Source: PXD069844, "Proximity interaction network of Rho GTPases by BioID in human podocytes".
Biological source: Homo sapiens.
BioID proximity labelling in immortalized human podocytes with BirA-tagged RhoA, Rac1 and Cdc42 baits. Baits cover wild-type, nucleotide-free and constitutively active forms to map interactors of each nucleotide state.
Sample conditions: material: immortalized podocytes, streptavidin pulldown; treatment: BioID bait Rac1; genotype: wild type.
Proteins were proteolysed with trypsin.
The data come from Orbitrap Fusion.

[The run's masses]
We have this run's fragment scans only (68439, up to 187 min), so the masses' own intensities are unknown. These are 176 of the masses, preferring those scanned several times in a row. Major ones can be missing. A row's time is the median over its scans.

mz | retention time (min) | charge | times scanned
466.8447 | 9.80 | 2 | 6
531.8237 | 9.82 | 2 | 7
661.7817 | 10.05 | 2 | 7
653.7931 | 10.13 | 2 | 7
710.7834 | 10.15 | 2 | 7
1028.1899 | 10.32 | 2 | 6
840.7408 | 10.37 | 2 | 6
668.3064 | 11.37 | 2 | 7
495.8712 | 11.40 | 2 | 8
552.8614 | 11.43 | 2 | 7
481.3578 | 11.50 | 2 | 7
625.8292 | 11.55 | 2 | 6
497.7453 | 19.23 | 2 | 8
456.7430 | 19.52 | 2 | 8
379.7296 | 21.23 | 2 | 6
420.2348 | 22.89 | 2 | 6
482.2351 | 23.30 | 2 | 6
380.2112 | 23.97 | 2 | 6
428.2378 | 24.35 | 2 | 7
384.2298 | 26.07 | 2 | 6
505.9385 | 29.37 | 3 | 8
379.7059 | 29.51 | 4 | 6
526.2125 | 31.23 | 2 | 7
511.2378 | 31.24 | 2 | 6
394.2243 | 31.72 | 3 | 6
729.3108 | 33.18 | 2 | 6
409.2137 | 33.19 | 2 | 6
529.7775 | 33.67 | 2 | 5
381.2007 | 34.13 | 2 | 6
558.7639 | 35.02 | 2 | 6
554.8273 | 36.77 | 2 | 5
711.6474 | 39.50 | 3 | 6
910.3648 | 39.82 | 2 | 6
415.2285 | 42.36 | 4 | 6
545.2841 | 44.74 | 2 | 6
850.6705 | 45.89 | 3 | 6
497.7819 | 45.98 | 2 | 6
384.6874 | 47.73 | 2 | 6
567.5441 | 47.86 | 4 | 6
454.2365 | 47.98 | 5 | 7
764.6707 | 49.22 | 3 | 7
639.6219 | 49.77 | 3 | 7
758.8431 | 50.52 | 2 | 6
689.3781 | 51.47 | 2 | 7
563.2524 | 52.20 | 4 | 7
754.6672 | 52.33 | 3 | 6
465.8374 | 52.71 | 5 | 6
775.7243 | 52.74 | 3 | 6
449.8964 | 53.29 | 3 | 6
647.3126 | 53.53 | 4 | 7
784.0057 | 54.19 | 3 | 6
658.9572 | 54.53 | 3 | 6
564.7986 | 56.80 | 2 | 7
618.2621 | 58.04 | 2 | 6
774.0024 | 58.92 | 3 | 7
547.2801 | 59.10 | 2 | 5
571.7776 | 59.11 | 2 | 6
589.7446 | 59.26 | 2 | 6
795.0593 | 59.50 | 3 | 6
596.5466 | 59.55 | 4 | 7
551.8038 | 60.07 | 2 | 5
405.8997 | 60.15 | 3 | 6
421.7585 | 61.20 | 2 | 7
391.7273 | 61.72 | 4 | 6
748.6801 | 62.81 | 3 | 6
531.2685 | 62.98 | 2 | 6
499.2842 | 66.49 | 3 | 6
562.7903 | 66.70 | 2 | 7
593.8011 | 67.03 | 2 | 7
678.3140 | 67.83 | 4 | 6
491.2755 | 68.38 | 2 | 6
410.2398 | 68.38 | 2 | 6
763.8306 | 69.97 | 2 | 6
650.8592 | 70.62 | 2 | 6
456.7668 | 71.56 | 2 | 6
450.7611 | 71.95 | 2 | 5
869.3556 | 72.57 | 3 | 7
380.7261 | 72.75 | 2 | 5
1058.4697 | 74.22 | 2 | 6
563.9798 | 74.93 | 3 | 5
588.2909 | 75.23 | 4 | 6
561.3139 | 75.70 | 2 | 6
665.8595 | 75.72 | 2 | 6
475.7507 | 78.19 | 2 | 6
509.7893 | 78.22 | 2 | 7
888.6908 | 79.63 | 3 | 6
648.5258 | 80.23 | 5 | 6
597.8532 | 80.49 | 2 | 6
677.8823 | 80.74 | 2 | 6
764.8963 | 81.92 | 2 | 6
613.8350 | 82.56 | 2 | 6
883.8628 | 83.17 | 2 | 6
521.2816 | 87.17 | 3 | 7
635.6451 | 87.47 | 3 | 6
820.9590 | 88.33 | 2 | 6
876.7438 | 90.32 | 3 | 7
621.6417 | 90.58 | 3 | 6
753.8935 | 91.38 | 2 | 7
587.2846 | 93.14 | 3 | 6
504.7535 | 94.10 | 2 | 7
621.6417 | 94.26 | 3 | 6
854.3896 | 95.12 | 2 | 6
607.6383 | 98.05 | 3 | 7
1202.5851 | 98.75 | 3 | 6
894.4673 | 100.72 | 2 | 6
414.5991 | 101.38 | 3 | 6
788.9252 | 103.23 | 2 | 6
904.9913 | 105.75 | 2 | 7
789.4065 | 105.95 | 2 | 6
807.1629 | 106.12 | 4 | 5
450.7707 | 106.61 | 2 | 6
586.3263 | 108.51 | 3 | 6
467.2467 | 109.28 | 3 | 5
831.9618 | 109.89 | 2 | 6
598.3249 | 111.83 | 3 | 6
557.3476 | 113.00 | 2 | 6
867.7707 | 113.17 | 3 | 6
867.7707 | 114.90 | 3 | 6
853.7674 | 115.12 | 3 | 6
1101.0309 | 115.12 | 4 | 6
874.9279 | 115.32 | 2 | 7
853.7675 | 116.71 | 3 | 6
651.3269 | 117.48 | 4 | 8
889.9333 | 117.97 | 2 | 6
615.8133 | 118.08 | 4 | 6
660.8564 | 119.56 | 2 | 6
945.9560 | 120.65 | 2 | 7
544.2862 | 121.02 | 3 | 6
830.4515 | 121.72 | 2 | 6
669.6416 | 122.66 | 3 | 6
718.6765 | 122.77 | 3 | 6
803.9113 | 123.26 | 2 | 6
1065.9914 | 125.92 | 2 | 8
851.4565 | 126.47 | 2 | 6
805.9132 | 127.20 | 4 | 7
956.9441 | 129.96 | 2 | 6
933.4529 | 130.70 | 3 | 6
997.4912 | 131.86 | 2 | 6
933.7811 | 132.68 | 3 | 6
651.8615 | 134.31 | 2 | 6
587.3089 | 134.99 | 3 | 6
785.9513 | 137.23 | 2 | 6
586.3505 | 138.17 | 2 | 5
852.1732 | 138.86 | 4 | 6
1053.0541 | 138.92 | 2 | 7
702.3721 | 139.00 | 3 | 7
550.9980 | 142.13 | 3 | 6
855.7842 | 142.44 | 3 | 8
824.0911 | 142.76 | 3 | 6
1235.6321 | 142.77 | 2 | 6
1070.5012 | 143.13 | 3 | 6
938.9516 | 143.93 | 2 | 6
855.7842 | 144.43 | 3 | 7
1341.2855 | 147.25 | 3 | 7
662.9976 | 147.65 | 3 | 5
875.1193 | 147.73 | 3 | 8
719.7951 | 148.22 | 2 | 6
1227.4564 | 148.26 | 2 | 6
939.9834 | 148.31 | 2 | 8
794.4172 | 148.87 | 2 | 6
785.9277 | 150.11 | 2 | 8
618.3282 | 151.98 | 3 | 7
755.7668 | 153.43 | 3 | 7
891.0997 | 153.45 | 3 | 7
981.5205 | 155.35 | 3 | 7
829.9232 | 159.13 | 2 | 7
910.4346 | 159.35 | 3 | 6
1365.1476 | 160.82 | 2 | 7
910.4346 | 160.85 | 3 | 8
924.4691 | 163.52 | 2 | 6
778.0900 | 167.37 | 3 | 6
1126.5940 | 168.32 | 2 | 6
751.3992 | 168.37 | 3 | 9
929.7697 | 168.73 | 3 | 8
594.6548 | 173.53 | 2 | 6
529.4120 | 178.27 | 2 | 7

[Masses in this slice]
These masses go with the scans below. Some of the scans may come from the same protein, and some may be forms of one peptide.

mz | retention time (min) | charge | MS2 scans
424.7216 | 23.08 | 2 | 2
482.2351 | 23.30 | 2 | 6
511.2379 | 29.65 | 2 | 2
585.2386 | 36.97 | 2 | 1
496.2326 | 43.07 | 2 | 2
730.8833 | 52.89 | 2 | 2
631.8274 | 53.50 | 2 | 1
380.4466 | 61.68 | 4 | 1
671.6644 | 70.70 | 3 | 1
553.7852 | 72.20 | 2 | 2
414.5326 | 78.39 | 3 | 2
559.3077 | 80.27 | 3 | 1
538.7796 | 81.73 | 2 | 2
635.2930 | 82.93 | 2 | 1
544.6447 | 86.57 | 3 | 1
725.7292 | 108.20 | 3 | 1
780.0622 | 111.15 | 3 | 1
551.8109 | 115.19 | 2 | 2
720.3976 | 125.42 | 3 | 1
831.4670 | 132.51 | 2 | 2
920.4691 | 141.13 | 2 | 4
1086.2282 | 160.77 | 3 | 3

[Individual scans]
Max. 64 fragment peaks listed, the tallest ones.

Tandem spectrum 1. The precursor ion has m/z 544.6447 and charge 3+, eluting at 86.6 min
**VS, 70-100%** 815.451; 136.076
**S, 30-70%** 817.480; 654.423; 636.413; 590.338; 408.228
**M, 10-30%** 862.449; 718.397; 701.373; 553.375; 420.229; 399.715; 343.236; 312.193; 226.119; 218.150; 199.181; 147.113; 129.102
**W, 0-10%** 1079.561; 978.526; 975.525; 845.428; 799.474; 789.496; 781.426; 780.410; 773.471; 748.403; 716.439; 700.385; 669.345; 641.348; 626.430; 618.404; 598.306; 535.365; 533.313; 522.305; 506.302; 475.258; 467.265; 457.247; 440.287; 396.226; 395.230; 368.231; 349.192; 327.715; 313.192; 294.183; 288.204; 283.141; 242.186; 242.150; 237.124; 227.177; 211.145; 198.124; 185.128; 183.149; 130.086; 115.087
Explained peaks: imm Y (136.076) | y8 (815.451) | y8(2+) (408.228) | y6 (590.338) | b6-H2O (636.413) | b6 (654.423) | b7 (817.480) | y7-NH3 (701.373) | int. PQ (226.119) | y7 (718.397) | y1-H2O (129.102) | b3 (343.236) | b5 (553.375) | y8-NH3(2+) (399.715) | y4 (420.229) | int. LTP (312.193) | y1 (147.113) | y2 (218.150) | int. LTP-H2O (294.183) | b7-H2O (799.474) | int. PQGLA (467.265) | y3 (349.192) | y5 (533.313) | y1-NH3 (130.086) | int. PQGLAM (598.306) | int. PI-CO (183.149) | b4 (440.287) | int. PITY (475.258) | int. GLA (242.150) | int. PQGL (396.226) | int. PQG (283.141) | b5-H2O (535.365) | y9 (978.526) | int. LA (185.128) | a6 (626.430) | a7 (789.496) | int. PI (211.145) | y10 (1079.561) | b2 (242.186) | int. PQ-CO (198.124) | b6(2+) (327.715)
Match: KLTPITYPQGLAMAK
Match confidence: almost certain

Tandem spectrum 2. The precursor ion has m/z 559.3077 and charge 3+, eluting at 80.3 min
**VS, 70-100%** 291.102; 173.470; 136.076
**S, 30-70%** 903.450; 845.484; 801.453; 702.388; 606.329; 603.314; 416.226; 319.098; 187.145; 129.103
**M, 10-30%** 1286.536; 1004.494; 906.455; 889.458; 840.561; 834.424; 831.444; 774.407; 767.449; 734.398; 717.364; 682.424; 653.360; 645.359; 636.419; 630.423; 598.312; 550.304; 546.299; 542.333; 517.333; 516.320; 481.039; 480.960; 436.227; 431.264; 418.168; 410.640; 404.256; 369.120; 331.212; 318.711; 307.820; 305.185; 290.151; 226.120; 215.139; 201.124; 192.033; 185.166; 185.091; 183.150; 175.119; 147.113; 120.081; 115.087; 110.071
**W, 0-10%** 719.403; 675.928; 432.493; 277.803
Explained peaks: imm Y (136.076) | y1-H2O (129.103) | y6 (606.329) | y8(2+) (416.226) | b7 (845.484) | y14(2+) (774.407) | y1 (147.113) | y6-CH4SO (542.333) | b6 (682.424) | y4 (436.227) | y12(2+) (653.360) | y7-NH3 (717.364) | y8-CH4SO (767.449) | y7 (734.398) | y8 (831.444) | y2-NH3 (201.124)
Match: KLT(fo)PITYPQGLAM(ox)AK
Match confidence: about even
Could also be: (fo)-KLTPITYPQGLAM(ox)AK, less likely; KLTPIT(fo)YPQGLAM(ox)AK, less likely; K(fo)LTPITYPQGLAM(ox)AK, less likely
The fragments leave the site open.

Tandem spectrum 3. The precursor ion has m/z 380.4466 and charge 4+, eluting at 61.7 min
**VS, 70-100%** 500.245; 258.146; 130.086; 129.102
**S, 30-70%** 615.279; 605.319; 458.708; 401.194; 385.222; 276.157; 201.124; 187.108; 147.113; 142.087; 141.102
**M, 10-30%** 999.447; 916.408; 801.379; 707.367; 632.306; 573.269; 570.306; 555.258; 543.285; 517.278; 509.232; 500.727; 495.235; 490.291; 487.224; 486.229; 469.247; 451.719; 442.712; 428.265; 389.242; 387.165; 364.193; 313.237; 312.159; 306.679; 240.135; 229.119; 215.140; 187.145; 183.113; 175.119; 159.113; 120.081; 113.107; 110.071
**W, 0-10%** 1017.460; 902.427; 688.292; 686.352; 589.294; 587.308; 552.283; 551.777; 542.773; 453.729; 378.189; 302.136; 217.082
Explained peaks: y1-H2O (129.102) | y1-NH3 (130.086) | y2-H2O (258.146) | y1 (147.113) | a2 (201.124) | y2 (276.157) | int. DLR (385.222) | y5 (605.319) | y3 (389.242) | y4 (490.291) | int. RDDK(cm) (573.269) | b2 (229.119) | int. RDD (387.165) | y9(2+) (589.294) | y5-H2O (587.308) | y7(2+) (453.729)
Match: LDLRDDK(cm)DTIEK
Match confidence: more likely than not

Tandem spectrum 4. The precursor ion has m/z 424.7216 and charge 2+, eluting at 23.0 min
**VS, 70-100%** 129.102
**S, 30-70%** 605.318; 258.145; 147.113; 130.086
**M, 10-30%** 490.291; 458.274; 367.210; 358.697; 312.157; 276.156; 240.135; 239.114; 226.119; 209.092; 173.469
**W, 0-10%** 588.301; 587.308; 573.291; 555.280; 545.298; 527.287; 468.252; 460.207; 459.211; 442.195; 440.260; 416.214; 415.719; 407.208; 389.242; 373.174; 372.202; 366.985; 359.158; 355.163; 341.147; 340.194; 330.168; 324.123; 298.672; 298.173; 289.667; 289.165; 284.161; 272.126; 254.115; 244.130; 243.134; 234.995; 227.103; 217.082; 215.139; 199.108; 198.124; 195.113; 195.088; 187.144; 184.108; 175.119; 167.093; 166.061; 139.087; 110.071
Explained peaks: y1-H2O (129.102) | y5 (605.318) | y1 (147.113) | y2-H2O (258.145) | y1-NH3 (130.086) | y2 (276.156) | b2-H2O (226.119) | y4 (490.291) | int. DTI-H2O (312.157) | y6(2+) (367.210) | y6-NH3(2+) (358.697) | b3 (359.158) | b2 (244.130) | b4 (460.207) | y3 (389.242) | precursor-NH3(2+) (416.214) | y5-H2O (587.308) | int. DT (217.082) | b4-H2O (442.195) | b2-NH3 (227.103) | precursor-H2O(2+) (415.719) | b3-H2O (341.147) | int. TI-CO (187.144) | int. IE (243.134) | a5 (545.298) | int. DTIE (459.211) | int. TI (215.139) | b5 (573.291) | int. DTI (330.168) | b5-H2O (555.280)
Match: DKDTIEK
Match confidence: almost certain

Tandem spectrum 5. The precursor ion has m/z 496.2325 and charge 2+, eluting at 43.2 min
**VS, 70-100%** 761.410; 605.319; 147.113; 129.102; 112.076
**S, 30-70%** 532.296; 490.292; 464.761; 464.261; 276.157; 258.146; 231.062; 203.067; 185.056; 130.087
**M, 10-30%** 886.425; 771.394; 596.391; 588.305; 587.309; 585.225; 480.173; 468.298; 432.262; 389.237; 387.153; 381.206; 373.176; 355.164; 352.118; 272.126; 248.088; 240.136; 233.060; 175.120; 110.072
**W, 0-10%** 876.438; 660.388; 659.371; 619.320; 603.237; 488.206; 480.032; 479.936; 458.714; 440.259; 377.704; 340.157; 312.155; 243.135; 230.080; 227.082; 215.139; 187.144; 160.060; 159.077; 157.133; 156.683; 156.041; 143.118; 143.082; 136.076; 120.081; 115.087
Relative to scan 4, the neutral mass is about 143.02 Da heavier. Shared peaks include that scan's y1, y2, y3, y4 and y5. Shifted by that mass: that scan's b2 to 387.153 (b3 here), b4 to 603.237 (b5 here).
Explained peaks: y5 (605.319) | y1 (147.113) | y6 (761.410) | y1-H2O (129.102) | y2 (276.157) | y2-H2O (258.146) | y4 (490.292) | b2 (231.062) | y1-NH3 (130.087) | a2 (203.067) | int. DK(fo) (272.126) | y3 (389.237) | b3 (387.153) | y5-H2O (587.309) | int. K(fo)DT (373.176) | b5-H2O (585.225) | y6(2+) (381.206) | int. K(fo)DT-H2O (355.164) | int. TI (215.139) | y7 (876.438) | int. IE (243.135) | int. TI-CO (187.144) | b5 (603.237)
Match: DDK(fo)DTIEK
Match confidence: highly likely

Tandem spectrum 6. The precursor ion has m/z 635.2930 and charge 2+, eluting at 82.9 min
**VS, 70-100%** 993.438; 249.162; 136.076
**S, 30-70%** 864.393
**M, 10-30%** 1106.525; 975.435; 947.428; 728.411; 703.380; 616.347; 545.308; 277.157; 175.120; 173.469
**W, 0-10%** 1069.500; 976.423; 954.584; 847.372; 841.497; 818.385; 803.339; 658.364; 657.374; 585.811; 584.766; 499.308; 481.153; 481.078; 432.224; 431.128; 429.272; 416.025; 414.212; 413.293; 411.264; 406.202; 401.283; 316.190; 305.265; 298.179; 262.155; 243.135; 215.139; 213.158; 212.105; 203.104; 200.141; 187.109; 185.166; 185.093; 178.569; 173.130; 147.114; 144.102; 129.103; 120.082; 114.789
Explained peaks: y8 (993.438) | a2 (249.162) | imm Y (136.076) | y7 (864.393) | b2 (277.157) | y6 (703.380) | y5 (616.347) | y4 (545.308) | y9 (1106.525) | y8-H2O (975.435) | y1 (175.120) | y3 (432.224) | b3 (406.202) | y7-NH3 (847.372) | y3-H2O (414.212) | int. LE (243.135) | int. LE-CO (215.139)
Match: YLEC(cm)SALT(fo)QR
Match confidence: highly likely

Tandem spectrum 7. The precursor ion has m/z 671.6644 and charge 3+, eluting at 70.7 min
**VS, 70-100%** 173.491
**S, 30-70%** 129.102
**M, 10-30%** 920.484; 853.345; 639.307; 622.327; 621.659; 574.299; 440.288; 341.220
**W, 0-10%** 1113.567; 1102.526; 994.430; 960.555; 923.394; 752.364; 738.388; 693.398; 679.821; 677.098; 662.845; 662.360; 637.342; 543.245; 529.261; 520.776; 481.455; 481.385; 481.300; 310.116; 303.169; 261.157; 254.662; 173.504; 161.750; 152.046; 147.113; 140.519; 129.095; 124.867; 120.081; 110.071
Explained peaks: y5 (574.299) | imm H (110.071) | b10 (994.430) | y14(2+) (738.388) | imm F (120.081) | b9 (923.394) | b3 (310.116)
Match: GS(fo)HLDQGEAAVAFKPTSNR
Match confidence: less likely
Could also be: (fo)-GSHLDQGEAAVAFKPTSNR, less likely
The fragments leave the site open.

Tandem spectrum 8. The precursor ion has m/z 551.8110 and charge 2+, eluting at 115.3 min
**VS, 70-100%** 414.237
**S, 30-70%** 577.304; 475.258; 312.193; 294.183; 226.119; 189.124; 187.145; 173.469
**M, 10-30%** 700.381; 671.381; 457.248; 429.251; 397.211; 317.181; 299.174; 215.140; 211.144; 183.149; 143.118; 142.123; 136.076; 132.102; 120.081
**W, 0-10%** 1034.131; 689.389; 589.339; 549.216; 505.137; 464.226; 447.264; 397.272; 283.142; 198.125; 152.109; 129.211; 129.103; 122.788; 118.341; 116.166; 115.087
Explained peaks: y4 (414.237) | int. PQ (226.119) | y2 (189.124) | b3-H2O (294.183) | b3 (312.193) | a2 (187.145) | int. PITY (475.258) | y5 (577.304) | y4-NH3 (397.211) | y1 (132.102) | b2 (215.140) | int. PI-CO (183.149) | int. PI (211.144) | imm Y (136.076) | b6-H2O (671.381) | y3-H2O (299.174) | y3 (317.181) | b6 (689.389) | int. PQG (283.142) | int. PQ-CO (198.125)
Match: LTPITYPQGL
Match confidence: almost certain

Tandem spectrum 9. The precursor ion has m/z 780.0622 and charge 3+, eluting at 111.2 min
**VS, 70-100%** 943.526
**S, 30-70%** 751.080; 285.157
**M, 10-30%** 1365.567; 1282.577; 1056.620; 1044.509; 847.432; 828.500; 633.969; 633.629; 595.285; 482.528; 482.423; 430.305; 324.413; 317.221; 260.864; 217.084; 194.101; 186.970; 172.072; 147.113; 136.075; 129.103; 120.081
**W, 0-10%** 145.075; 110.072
Explained peaks: y9 (943.526) | b3 (285.157) | b2 (172.072) | y4 (430.305) | y10 (1056.620) | b11 (1282.577) | y3 (317.221) | y1-H2O (129.103) | y1 (147.113) | y15-NH3(2+) (847.432) | y8 (828.500) | imm H (110.072)
Match: NGLLTEHNIC(cm)EIN(deam)GQNVIGLK
Match confidence: highly likely

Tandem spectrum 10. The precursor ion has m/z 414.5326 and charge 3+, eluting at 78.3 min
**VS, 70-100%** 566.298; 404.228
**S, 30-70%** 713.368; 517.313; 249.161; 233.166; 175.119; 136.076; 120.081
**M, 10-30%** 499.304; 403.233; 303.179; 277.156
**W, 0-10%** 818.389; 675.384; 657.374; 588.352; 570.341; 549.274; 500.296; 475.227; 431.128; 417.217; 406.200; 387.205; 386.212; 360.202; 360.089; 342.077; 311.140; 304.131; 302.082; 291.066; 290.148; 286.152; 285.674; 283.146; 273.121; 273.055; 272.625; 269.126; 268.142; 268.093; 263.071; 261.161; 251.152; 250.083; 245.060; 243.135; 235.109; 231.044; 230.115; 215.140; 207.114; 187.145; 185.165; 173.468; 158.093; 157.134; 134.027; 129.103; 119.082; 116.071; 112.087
Against scan 6, this peptide measures about 28.00 Da lighter. The peaks in common include scan 6's b2, b3 and y1. Shifted by that mass: scan 6's y3 to 404.228, y4 to 517.313, y5 to 588.352, y6 to 675.384.
Explained peaks: y3 (404.228) | y1 (175.119) | imm Y (136.076) | a2 (249.161) | y4 (517.313) | y2 (303.179) | b2 (277.156) | y4-H2O (499.304) | int. LE (243.135) | int. LT (215.140) | y2-NH3 (286.152) | y6-H2O (657.374) | int. TQ (230.115) | y3-NH3 (387.205) | y1-NH3 (158.093) | y5-H2O (570.341) | y5 (588.352) | b3 (406.200) | y7-H2O (818.389) | int. EC(cm)-CO (263.071) | int. EC(cm) (291.066) | imm R-NH3 (112.087) | y6 (675.384) | int. EC(cm)-H2O (273.055) | y5-H2O(2+) (285.674) | int. LT-CO (187.145)
Match: YLEC(cm)SALTQR
Match confidence: almost certain

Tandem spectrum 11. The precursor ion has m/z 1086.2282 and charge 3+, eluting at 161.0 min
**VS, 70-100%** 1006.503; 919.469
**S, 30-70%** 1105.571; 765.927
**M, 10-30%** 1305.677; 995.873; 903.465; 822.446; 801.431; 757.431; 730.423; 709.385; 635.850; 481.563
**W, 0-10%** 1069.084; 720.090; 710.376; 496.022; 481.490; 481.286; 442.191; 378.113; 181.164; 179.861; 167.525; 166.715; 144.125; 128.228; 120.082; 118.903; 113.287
Explained peaks: y9 (1006.503) | y8 (919.469) | y10 (1105.571) | b13(2+) (765.927) | b12(2+) (709.385) | b14(2+) (822.446) | b11(2+) (635.850) | b6 (730.423) | y12 (1305.677) | imm F (120.082)
Match: LRPLSYPQTDVFLIC(cm)FSLVSPASFENVR
Match confidence: highly likely

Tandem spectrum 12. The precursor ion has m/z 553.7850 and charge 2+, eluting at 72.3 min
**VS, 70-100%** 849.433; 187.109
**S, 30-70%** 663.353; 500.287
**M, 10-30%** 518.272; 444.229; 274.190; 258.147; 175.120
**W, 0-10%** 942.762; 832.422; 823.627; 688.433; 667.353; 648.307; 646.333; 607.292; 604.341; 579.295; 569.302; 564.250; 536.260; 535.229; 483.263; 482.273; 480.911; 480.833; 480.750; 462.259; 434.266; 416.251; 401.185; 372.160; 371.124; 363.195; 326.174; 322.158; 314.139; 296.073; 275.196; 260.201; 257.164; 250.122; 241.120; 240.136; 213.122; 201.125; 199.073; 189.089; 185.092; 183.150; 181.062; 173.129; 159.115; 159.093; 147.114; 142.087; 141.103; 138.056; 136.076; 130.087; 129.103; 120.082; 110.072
Explained peaks: y6 (849.433) | y5 (663.353) | y4 (500.287) | b3 (444.229) | y2 (274.190) | b2 (258.147) | y1 (175.120) | y7(2+) (518.272) | b2-H2O (240.136) | y4-NH3 (483.263) | b2-NH3 (241.120) | imm Y (136.076) | imm W (159.093) | b4 (607.292) | a4 (579.295) | y2-NH3 (257.164) | int. PEV (326.174) | y4-H2O (482.273)
Match: AK(cm)WYPEVR
Match confidence: more likely than not

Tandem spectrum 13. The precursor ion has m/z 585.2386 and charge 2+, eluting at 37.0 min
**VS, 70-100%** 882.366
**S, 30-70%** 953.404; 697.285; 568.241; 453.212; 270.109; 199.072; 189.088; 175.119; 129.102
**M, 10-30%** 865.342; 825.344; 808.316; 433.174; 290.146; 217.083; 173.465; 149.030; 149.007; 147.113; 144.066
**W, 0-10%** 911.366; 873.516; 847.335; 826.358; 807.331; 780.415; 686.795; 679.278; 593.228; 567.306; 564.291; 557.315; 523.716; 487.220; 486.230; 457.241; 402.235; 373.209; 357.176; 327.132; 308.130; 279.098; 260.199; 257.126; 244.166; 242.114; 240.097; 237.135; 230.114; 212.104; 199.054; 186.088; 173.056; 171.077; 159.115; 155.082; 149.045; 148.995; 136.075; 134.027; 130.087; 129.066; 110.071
Explained peaks: y7 (882.366) | b2-H2O (199.072) | y8 (953.404) | y5 (697.285) | a2 (189.088) | y4 (568.241) | y1 (175.119) | y3 (453.212) | b3-H2O (270.109) | b2 (217.083) | y6 (825.344) | y7-NH3 (865.342) | y6-NH3 (808.316) | y2 (290.146) | y7-NH3(2+) (433.174) | imm Y (136.075) | int. AG (129.066) | int. GQ (186.088) | y5-H2O (679.278) | int. AGQ (257.126) | int. TAG (230.114) | int. TAG-H2O (212.104) | y6-H2O (807.331) | b4-H2O (327.132) | int. DY (279.098)
Match: DTAGQEDYDR
Match confidence: almost certain

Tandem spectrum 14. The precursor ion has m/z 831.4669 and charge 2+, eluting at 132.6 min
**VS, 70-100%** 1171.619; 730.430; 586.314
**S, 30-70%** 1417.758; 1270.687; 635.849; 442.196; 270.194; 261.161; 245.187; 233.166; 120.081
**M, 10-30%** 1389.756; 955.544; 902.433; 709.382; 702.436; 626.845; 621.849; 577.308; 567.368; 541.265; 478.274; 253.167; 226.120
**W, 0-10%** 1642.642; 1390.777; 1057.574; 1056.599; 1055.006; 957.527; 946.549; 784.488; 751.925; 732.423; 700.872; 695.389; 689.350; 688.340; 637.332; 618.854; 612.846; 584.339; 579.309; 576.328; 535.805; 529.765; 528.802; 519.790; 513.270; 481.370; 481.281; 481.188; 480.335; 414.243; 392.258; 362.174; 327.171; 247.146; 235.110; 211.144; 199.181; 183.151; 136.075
Relative to scan 11, the neutral mass is about 1594.74 Da lighter. Recurring here: scan 11's b6, b11(2+) and b12(2+).
Explained peaks: b6 (730.430) | b10 (1171.619) | b10(2+) (586.314) | imm F (120.081) | b11 (1270.687) | b11(2+) (635.849) | int. PQTD (442.196) | b12 (1417.758) | b2 (270.194) | y2 (245.187) | int. FL-CO (233.166) | int. FL (261.161) | b2-NH3 (253.167) | b8 (955.544) | b12(2+) (709.382) | int. PQ (226.120) | a12 (1389.756) | b10-H2O(2+) (577.308) | b5 (567.368) | b11-H2O(2+) (626.845) | b8(2+) (478.274) | a6 (702.436) | int. PQTDV (541.265) | b9 (1056.599) | b4 (480.335) | b9-H2O(2+) (519.790) | y3 (392.258) | b12-NH3(2+) (700.872) | int. PL-CO (183.151) | int. PQT (327.171) | b9(2+) (528.802) | imm Y (136.075) | int. DVF (362.174) | int. VF (247.146) | int. PL (211.144) | b7(2+) (414.243)
Match: LRPLSYPQTDVFLI
Match confidence: almost certain

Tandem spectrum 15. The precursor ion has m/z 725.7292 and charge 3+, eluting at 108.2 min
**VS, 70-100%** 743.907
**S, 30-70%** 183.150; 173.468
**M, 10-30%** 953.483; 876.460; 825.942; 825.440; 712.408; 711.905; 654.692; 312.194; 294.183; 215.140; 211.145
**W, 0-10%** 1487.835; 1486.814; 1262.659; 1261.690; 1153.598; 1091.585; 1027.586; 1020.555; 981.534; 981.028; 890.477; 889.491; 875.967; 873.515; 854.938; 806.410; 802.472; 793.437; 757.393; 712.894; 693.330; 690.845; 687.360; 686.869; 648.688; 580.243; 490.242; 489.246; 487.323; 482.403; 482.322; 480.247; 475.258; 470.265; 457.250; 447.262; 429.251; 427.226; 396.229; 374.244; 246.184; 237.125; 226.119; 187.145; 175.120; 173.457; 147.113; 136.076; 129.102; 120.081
Relative to scan 8, this peptide measures about 1072.56 Da heavier. Shared peaks include scan 8's b2 and b3. Moved by the same mass: scan 8's y2 to 1261.690 (y12 here), y4 to 1486.814 (y14 here).
Explained peaks: y14(2+) (743.907) | y14-CH4SO(2+)+i (712.408) | b3 (312.194) | y14-CH4SO(2+) (711.905) | y15(2+)+i (825.942) | b3-H2O (294.183) | b2 (215.140) | y15(2+) (825.440) | a2 (187.145) | y1 (147.113) | y10 (1091.585) | y18(2+)+i (981.534) | y12 (1261.690) | y5 (487.323) | y13-NH3(2+) (686.869) | y7 (802.472) | y16(2+) (875.967) | y4 (374.244) | y9 (1020.555) | int. PITY (475.258) | y15-CH4SO(2+) (793.437) | y18(2+) (981.028) | y14 (1486.814) | y8 (873.515) | int. PQGL (396.229) | imm Y (136.076) | y1-H2O (129.102) | y10-CH4SO (1027.586) | y2 (246.184)
Match: LTPITYPQGLAM(ox)AK(cm)EIGAVK
Match confidence: more likely than not

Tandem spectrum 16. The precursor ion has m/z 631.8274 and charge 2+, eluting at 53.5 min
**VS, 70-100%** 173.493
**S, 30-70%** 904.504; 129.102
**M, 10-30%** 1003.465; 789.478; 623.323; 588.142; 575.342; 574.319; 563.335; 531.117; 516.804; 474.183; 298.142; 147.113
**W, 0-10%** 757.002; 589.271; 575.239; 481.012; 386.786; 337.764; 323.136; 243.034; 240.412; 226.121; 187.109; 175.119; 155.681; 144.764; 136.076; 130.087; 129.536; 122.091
Relative to scan 4, the neutral mass is about 414.21 Da heavier. Recurring here: that scan's y1. Moved by the same mass, divided by the ion's charge: that scan's y4 to 904.504 (y7 here), y6(2+) to 574.319 (y9(2+) here).
Explained peaks: y1-H2O (129.102) | y7 (904.504) | y9(2+) (574.319) | precursor-NH3(2+) (623.323) | y8(2+) (516.804) | y6 (789.478) | y1 (147.113) | b8 (1003.465) | y4 (575.342) | b4 (474.183) | b5 (575.239) | y1-NH3 (130.087)
Match: DDKDTIEK(cm)LK
Match confidence: more likely than not

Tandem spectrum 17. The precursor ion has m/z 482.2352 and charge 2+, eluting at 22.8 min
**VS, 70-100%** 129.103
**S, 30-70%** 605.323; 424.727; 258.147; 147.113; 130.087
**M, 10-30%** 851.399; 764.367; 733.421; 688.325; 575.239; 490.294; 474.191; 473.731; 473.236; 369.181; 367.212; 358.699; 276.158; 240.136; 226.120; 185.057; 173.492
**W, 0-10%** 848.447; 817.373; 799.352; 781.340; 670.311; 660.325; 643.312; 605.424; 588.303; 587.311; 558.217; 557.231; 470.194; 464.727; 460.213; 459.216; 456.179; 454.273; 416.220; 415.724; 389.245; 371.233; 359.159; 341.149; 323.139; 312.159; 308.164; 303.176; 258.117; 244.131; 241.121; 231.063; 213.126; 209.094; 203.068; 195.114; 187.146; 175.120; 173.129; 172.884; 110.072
Compared with scan 5, the neutral mass is about 27.99 Da lighter. Shared peaks include scan 5's b2, y1, y2, y3, y4 and y5. Shifted by that mass, divided by the ion's charge: that scan's b3 to 359.159, b5 to 575.239, y6 to 733.421, y6(2+) to 367.212, y7 to 848.447.
Explained peaks: y1-H2O (129.103) | y1 (147.113) | y5 (605.323) | y7(2+) (424.727) | y1-NH3 (130.087) | y2-H2O (258.147) | y2 (276.158) | b5 (575.239) | y6 (733.421) | y4 (490.294) | b4 (474.191) | y6(2+) (367.212) | precursor-H2O(2+) (473.236) | b6 (688.325) | precursor-NH3(2+) (473.731) | y6-NH3(2+) (358.699) | y5-H2O (587.311) | int. DK (244.131) | a2 (203.068) | b5-H2O (557.231) | y3 (389.245) | y3-H2O (371.233) | b6-H2O (670.311) | b4-H2O (456.179) | y7-NH3(2+) (416.220) | b2 (231.063) | b3 (359.159) | b3-H2O (341.149) | int. DKDT (460.213) | b7 (817.373) | int. DTIE (459.216) | a6 (660.325) | y7 (848.447) | y7-H2O(2+) (415.724) | y5-NH3 (588.303) | b5-NH3 (558.217) | b7-H2O (799.352)
Match: DDKDTIEK
Match confidence: almost certain

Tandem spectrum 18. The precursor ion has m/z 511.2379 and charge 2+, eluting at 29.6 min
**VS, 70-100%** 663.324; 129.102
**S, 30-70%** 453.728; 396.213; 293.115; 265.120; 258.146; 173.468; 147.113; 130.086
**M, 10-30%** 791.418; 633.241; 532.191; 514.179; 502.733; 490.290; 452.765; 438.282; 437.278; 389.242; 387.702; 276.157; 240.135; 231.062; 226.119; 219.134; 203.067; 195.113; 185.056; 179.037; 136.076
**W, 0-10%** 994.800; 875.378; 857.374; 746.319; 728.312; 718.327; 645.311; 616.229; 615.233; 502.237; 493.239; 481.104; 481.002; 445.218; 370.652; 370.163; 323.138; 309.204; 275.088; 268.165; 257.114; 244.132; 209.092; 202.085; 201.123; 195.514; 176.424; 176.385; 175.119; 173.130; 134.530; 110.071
Explained peaks: no assignments
Match: no confident match

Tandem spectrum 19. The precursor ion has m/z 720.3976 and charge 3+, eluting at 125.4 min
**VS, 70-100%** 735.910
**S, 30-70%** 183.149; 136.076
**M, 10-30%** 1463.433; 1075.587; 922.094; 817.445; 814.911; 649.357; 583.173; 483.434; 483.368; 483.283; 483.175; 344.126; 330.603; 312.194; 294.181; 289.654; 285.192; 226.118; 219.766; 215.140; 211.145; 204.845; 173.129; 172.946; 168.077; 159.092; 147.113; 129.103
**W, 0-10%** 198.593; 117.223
Explained peaks: no assignments
Match: unidentified

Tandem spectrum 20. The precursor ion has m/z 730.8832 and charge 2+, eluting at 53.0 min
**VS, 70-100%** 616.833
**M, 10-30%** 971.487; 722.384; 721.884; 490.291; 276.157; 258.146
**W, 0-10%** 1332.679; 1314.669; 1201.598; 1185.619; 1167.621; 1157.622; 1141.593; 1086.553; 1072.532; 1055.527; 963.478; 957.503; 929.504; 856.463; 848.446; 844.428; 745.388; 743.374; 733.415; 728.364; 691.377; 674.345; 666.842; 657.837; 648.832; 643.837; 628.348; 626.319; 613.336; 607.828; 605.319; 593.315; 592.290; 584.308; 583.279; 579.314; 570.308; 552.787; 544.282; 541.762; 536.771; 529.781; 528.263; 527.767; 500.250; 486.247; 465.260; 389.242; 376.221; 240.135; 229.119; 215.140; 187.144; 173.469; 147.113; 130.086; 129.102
Compared with scan 17, the neutral mass is about 497.30 Da heavier. Shared peaks include that scan's y1, y2, y3, y4, y5, y6 and y7. Moved by the same mass: that scan's b2 to 728.364 (b6 here), b3 to 856.463 (b7 here), b4 to 971.487 (b8 here), b5 to 1072.532 (b9 here), b6 to 1185.619 (b10 here).
Explained peaks: y10(2+) (616.833) | y2 (276.157) | y2-H2O (258.146) | precursor-NH3(2+) (722.384) | b8 (971.487) | y4 (490.291) | precursor-H2O(2+) (721.884) | y10-H2O(2+) (607.828) | y1 (147.113) | b10 (1185.619) | b11(2+) (657.837) | b6 (728.364) | y1-H2O (129.102) | b11 (1314.669) | y6 (733.415) | a10 (1157.622) | b9(2+) (536.771) | b9 (1072.532) | y3 (389.242) | int. DLRD (500.250) | y1-NH3 (130.086) | b10(2+) (593.315) | b5 (613.336) | b11-H2O(2+) (648.832) | b9-H2O(2+) (527.767) | b7 (856.463) | y5 (605.319) | int. TI-CO (187.144) | b10-H2O(2+) (584.308) | int. TI (215.140) | y7 (848.446) | b9-NH3(2+) (528.263) | b2 (229.119) | b8(2+) (486.247) | y11(2+) (674.345) | y8 (963.478) | b10-H2O (1167.621)
Match: LDLRDDKDTIEK
Match confidence: almost certain

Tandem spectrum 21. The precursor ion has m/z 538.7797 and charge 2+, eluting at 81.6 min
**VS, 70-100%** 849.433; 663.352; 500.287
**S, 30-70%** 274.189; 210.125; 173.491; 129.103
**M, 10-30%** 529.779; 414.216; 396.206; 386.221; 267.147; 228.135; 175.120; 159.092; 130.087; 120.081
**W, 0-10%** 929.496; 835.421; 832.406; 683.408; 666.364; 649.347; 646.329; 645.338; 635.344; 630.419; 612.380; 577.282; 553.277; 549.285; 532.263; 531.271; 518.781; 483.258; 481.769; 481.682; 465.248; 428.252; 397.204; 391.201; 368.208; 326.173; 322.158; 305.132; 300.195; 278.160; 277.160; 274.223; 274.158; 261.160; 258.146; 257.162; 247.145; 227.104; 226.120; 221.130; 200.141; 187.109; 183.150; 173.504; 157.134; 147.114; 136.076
Explained peaks: y5 (663.352) | y4 (500.287) | y6 (849.433) | b2-H2O (210.125) | y2 (274.189) | b3 (414.216) | b2 (228.135) | b3-H2O (396.206) | a3 (386.221) | y1 (175.120) | imm W (159.092) | precursor-H2O(2+) (529.779) | y4-NH3 (483.258) | b4 (577.282) | a4 (549.285) | imm Y (136.076) | a2 (200.141) | y5-NH3 (646.329) | y6-NH3 (832.406) | y2-NH3 (257.162) | y5-H2O (645.338) | int. PE (227.104) | int. PEV (326.173)
Match: (fo)-AKWYPEVR
Match confidence: highly likely

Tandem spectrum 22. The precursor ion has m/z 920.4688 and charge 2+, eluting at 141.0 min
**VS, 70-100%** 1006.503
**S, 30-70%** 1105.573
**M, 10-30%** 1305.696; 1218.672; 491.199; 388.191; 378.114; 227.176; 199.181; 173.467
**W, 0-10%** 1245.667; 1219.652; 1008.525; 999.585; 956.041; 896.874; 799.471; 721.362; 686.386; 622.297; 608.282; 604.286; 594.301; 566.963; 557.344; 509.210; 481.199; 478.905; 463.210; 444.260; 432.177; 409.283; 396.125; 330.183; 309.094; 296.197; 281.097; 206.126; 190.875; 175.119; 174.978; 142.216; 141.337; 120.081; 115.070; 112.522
Compared with scan 11, this peptide measures about 1416.74 Da lighter. Recurring here: scan 11's y9, y10 and y12.
Explained peaks: y9 (1006.503) | y10 (1105.573) | b2 (227.176) | y11 (1218.672) | a2 (199.181) | y12 (1305.696) | int. C(cm)FS-H2O (378.114) | b3 (388.191) | int. IC(cm)FS (509.210) | int. C(cm)F-CO (281.097) | b5 (622.297) | int. C(cm)F (309.094) | a5 (594.301) | b5-H2O (604.286) | y1 (175.119) | int. C(cm)FS (396.125) | imm F (120.081)
Match: LIC(cm)FSLVSPASFENVR
Match confidence: highly likely

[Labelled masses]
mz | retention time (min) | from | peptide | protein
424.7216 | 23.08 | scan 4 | DKDTIEK | RAC1 (or a close relative)
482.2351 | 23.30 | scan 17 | DDKDTIEK | RAC1 (or a close relative)
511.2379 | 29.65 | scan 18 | not assigned | -
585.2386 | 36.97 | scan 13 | DTAGQEDYDR | RAC1 (or a close relative)
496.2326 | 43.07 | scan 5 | DDK(fo)DTIEK | RAC1 (or a close relative)
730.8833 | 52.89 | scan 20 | LDLRDDKDTIEK | RAC1 (or a close relative)
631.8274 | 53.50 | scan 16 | DDKDTIEK(cm)LK (uncertain) | RAC1 (or a close relative), if the peptide is right
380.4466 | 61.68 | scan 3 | LDLRDDK(cm)DTIEK (uncertain) | RAC1 (or a close relative), if the peptide is right
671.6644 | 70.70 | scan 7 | GS(fo)HLDQGEAAVAFKPTSNR (only a guess) | EPS8, if the peptide is right
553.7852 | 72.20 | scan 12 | AK(cm)WYPEVR (uncertain) | RAC1 (or a close relative), if the peptide is right
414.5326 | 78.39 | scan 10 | YLEC(cm)SALTQR | RAC1 (or a close relative)
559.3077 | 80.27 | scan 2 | KLT(fo)PITYPQGLAM(ox)AK (site uncertain) | RAC1
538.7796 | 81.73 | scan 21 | (fo)-AKWYPEVR | RAC1 (or a close relative)
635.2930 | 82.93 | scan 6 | YLEC(cm)SALT(fo)QR | RAC1 (or a close relative)
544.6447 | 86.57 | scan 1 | KLTPITYPQGLAMAK | RAC1
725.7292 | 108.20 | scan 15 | LTPITYPQGLAM(ox)AK(cm)EIGAVK (uncertain) | RAC1, if the peptide is right
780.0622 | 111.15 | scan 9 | NGLLTEHNIC(cm)EIN(deam)GQNVIGLK | SDCBP
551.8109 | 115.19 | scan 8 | LTPITYPQGL | RAC1
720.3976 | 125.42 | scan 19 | not assigned | -
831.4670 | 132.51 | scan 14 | LRPLSYPQTDVFLI | RAC1 (or a close relative)
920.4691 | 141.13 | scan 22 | LIC(cm)FSLVSPASFENVR | RAC1 (or a close relative)
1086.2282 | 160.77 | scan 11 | LRPLSYPQTDVFLIC(cm)FSLVSPASFENVR | RAC1 (or a close relative)

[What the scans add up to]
- Scans 1, 2, 4, 5, 6, 8, 10, 11, 13, 14, 17, 20, 21 and 22: 11 peptides of Ras-related C3 botulinum toxin substrate 1 (RAC1, P63000). These scans cover residues 57-102, 117-128, 133-147 and 154-163 of its 192 residues. 9 of the peptides could also come from a close relative. Scans 3, 12, 15 and 16 may belong here too.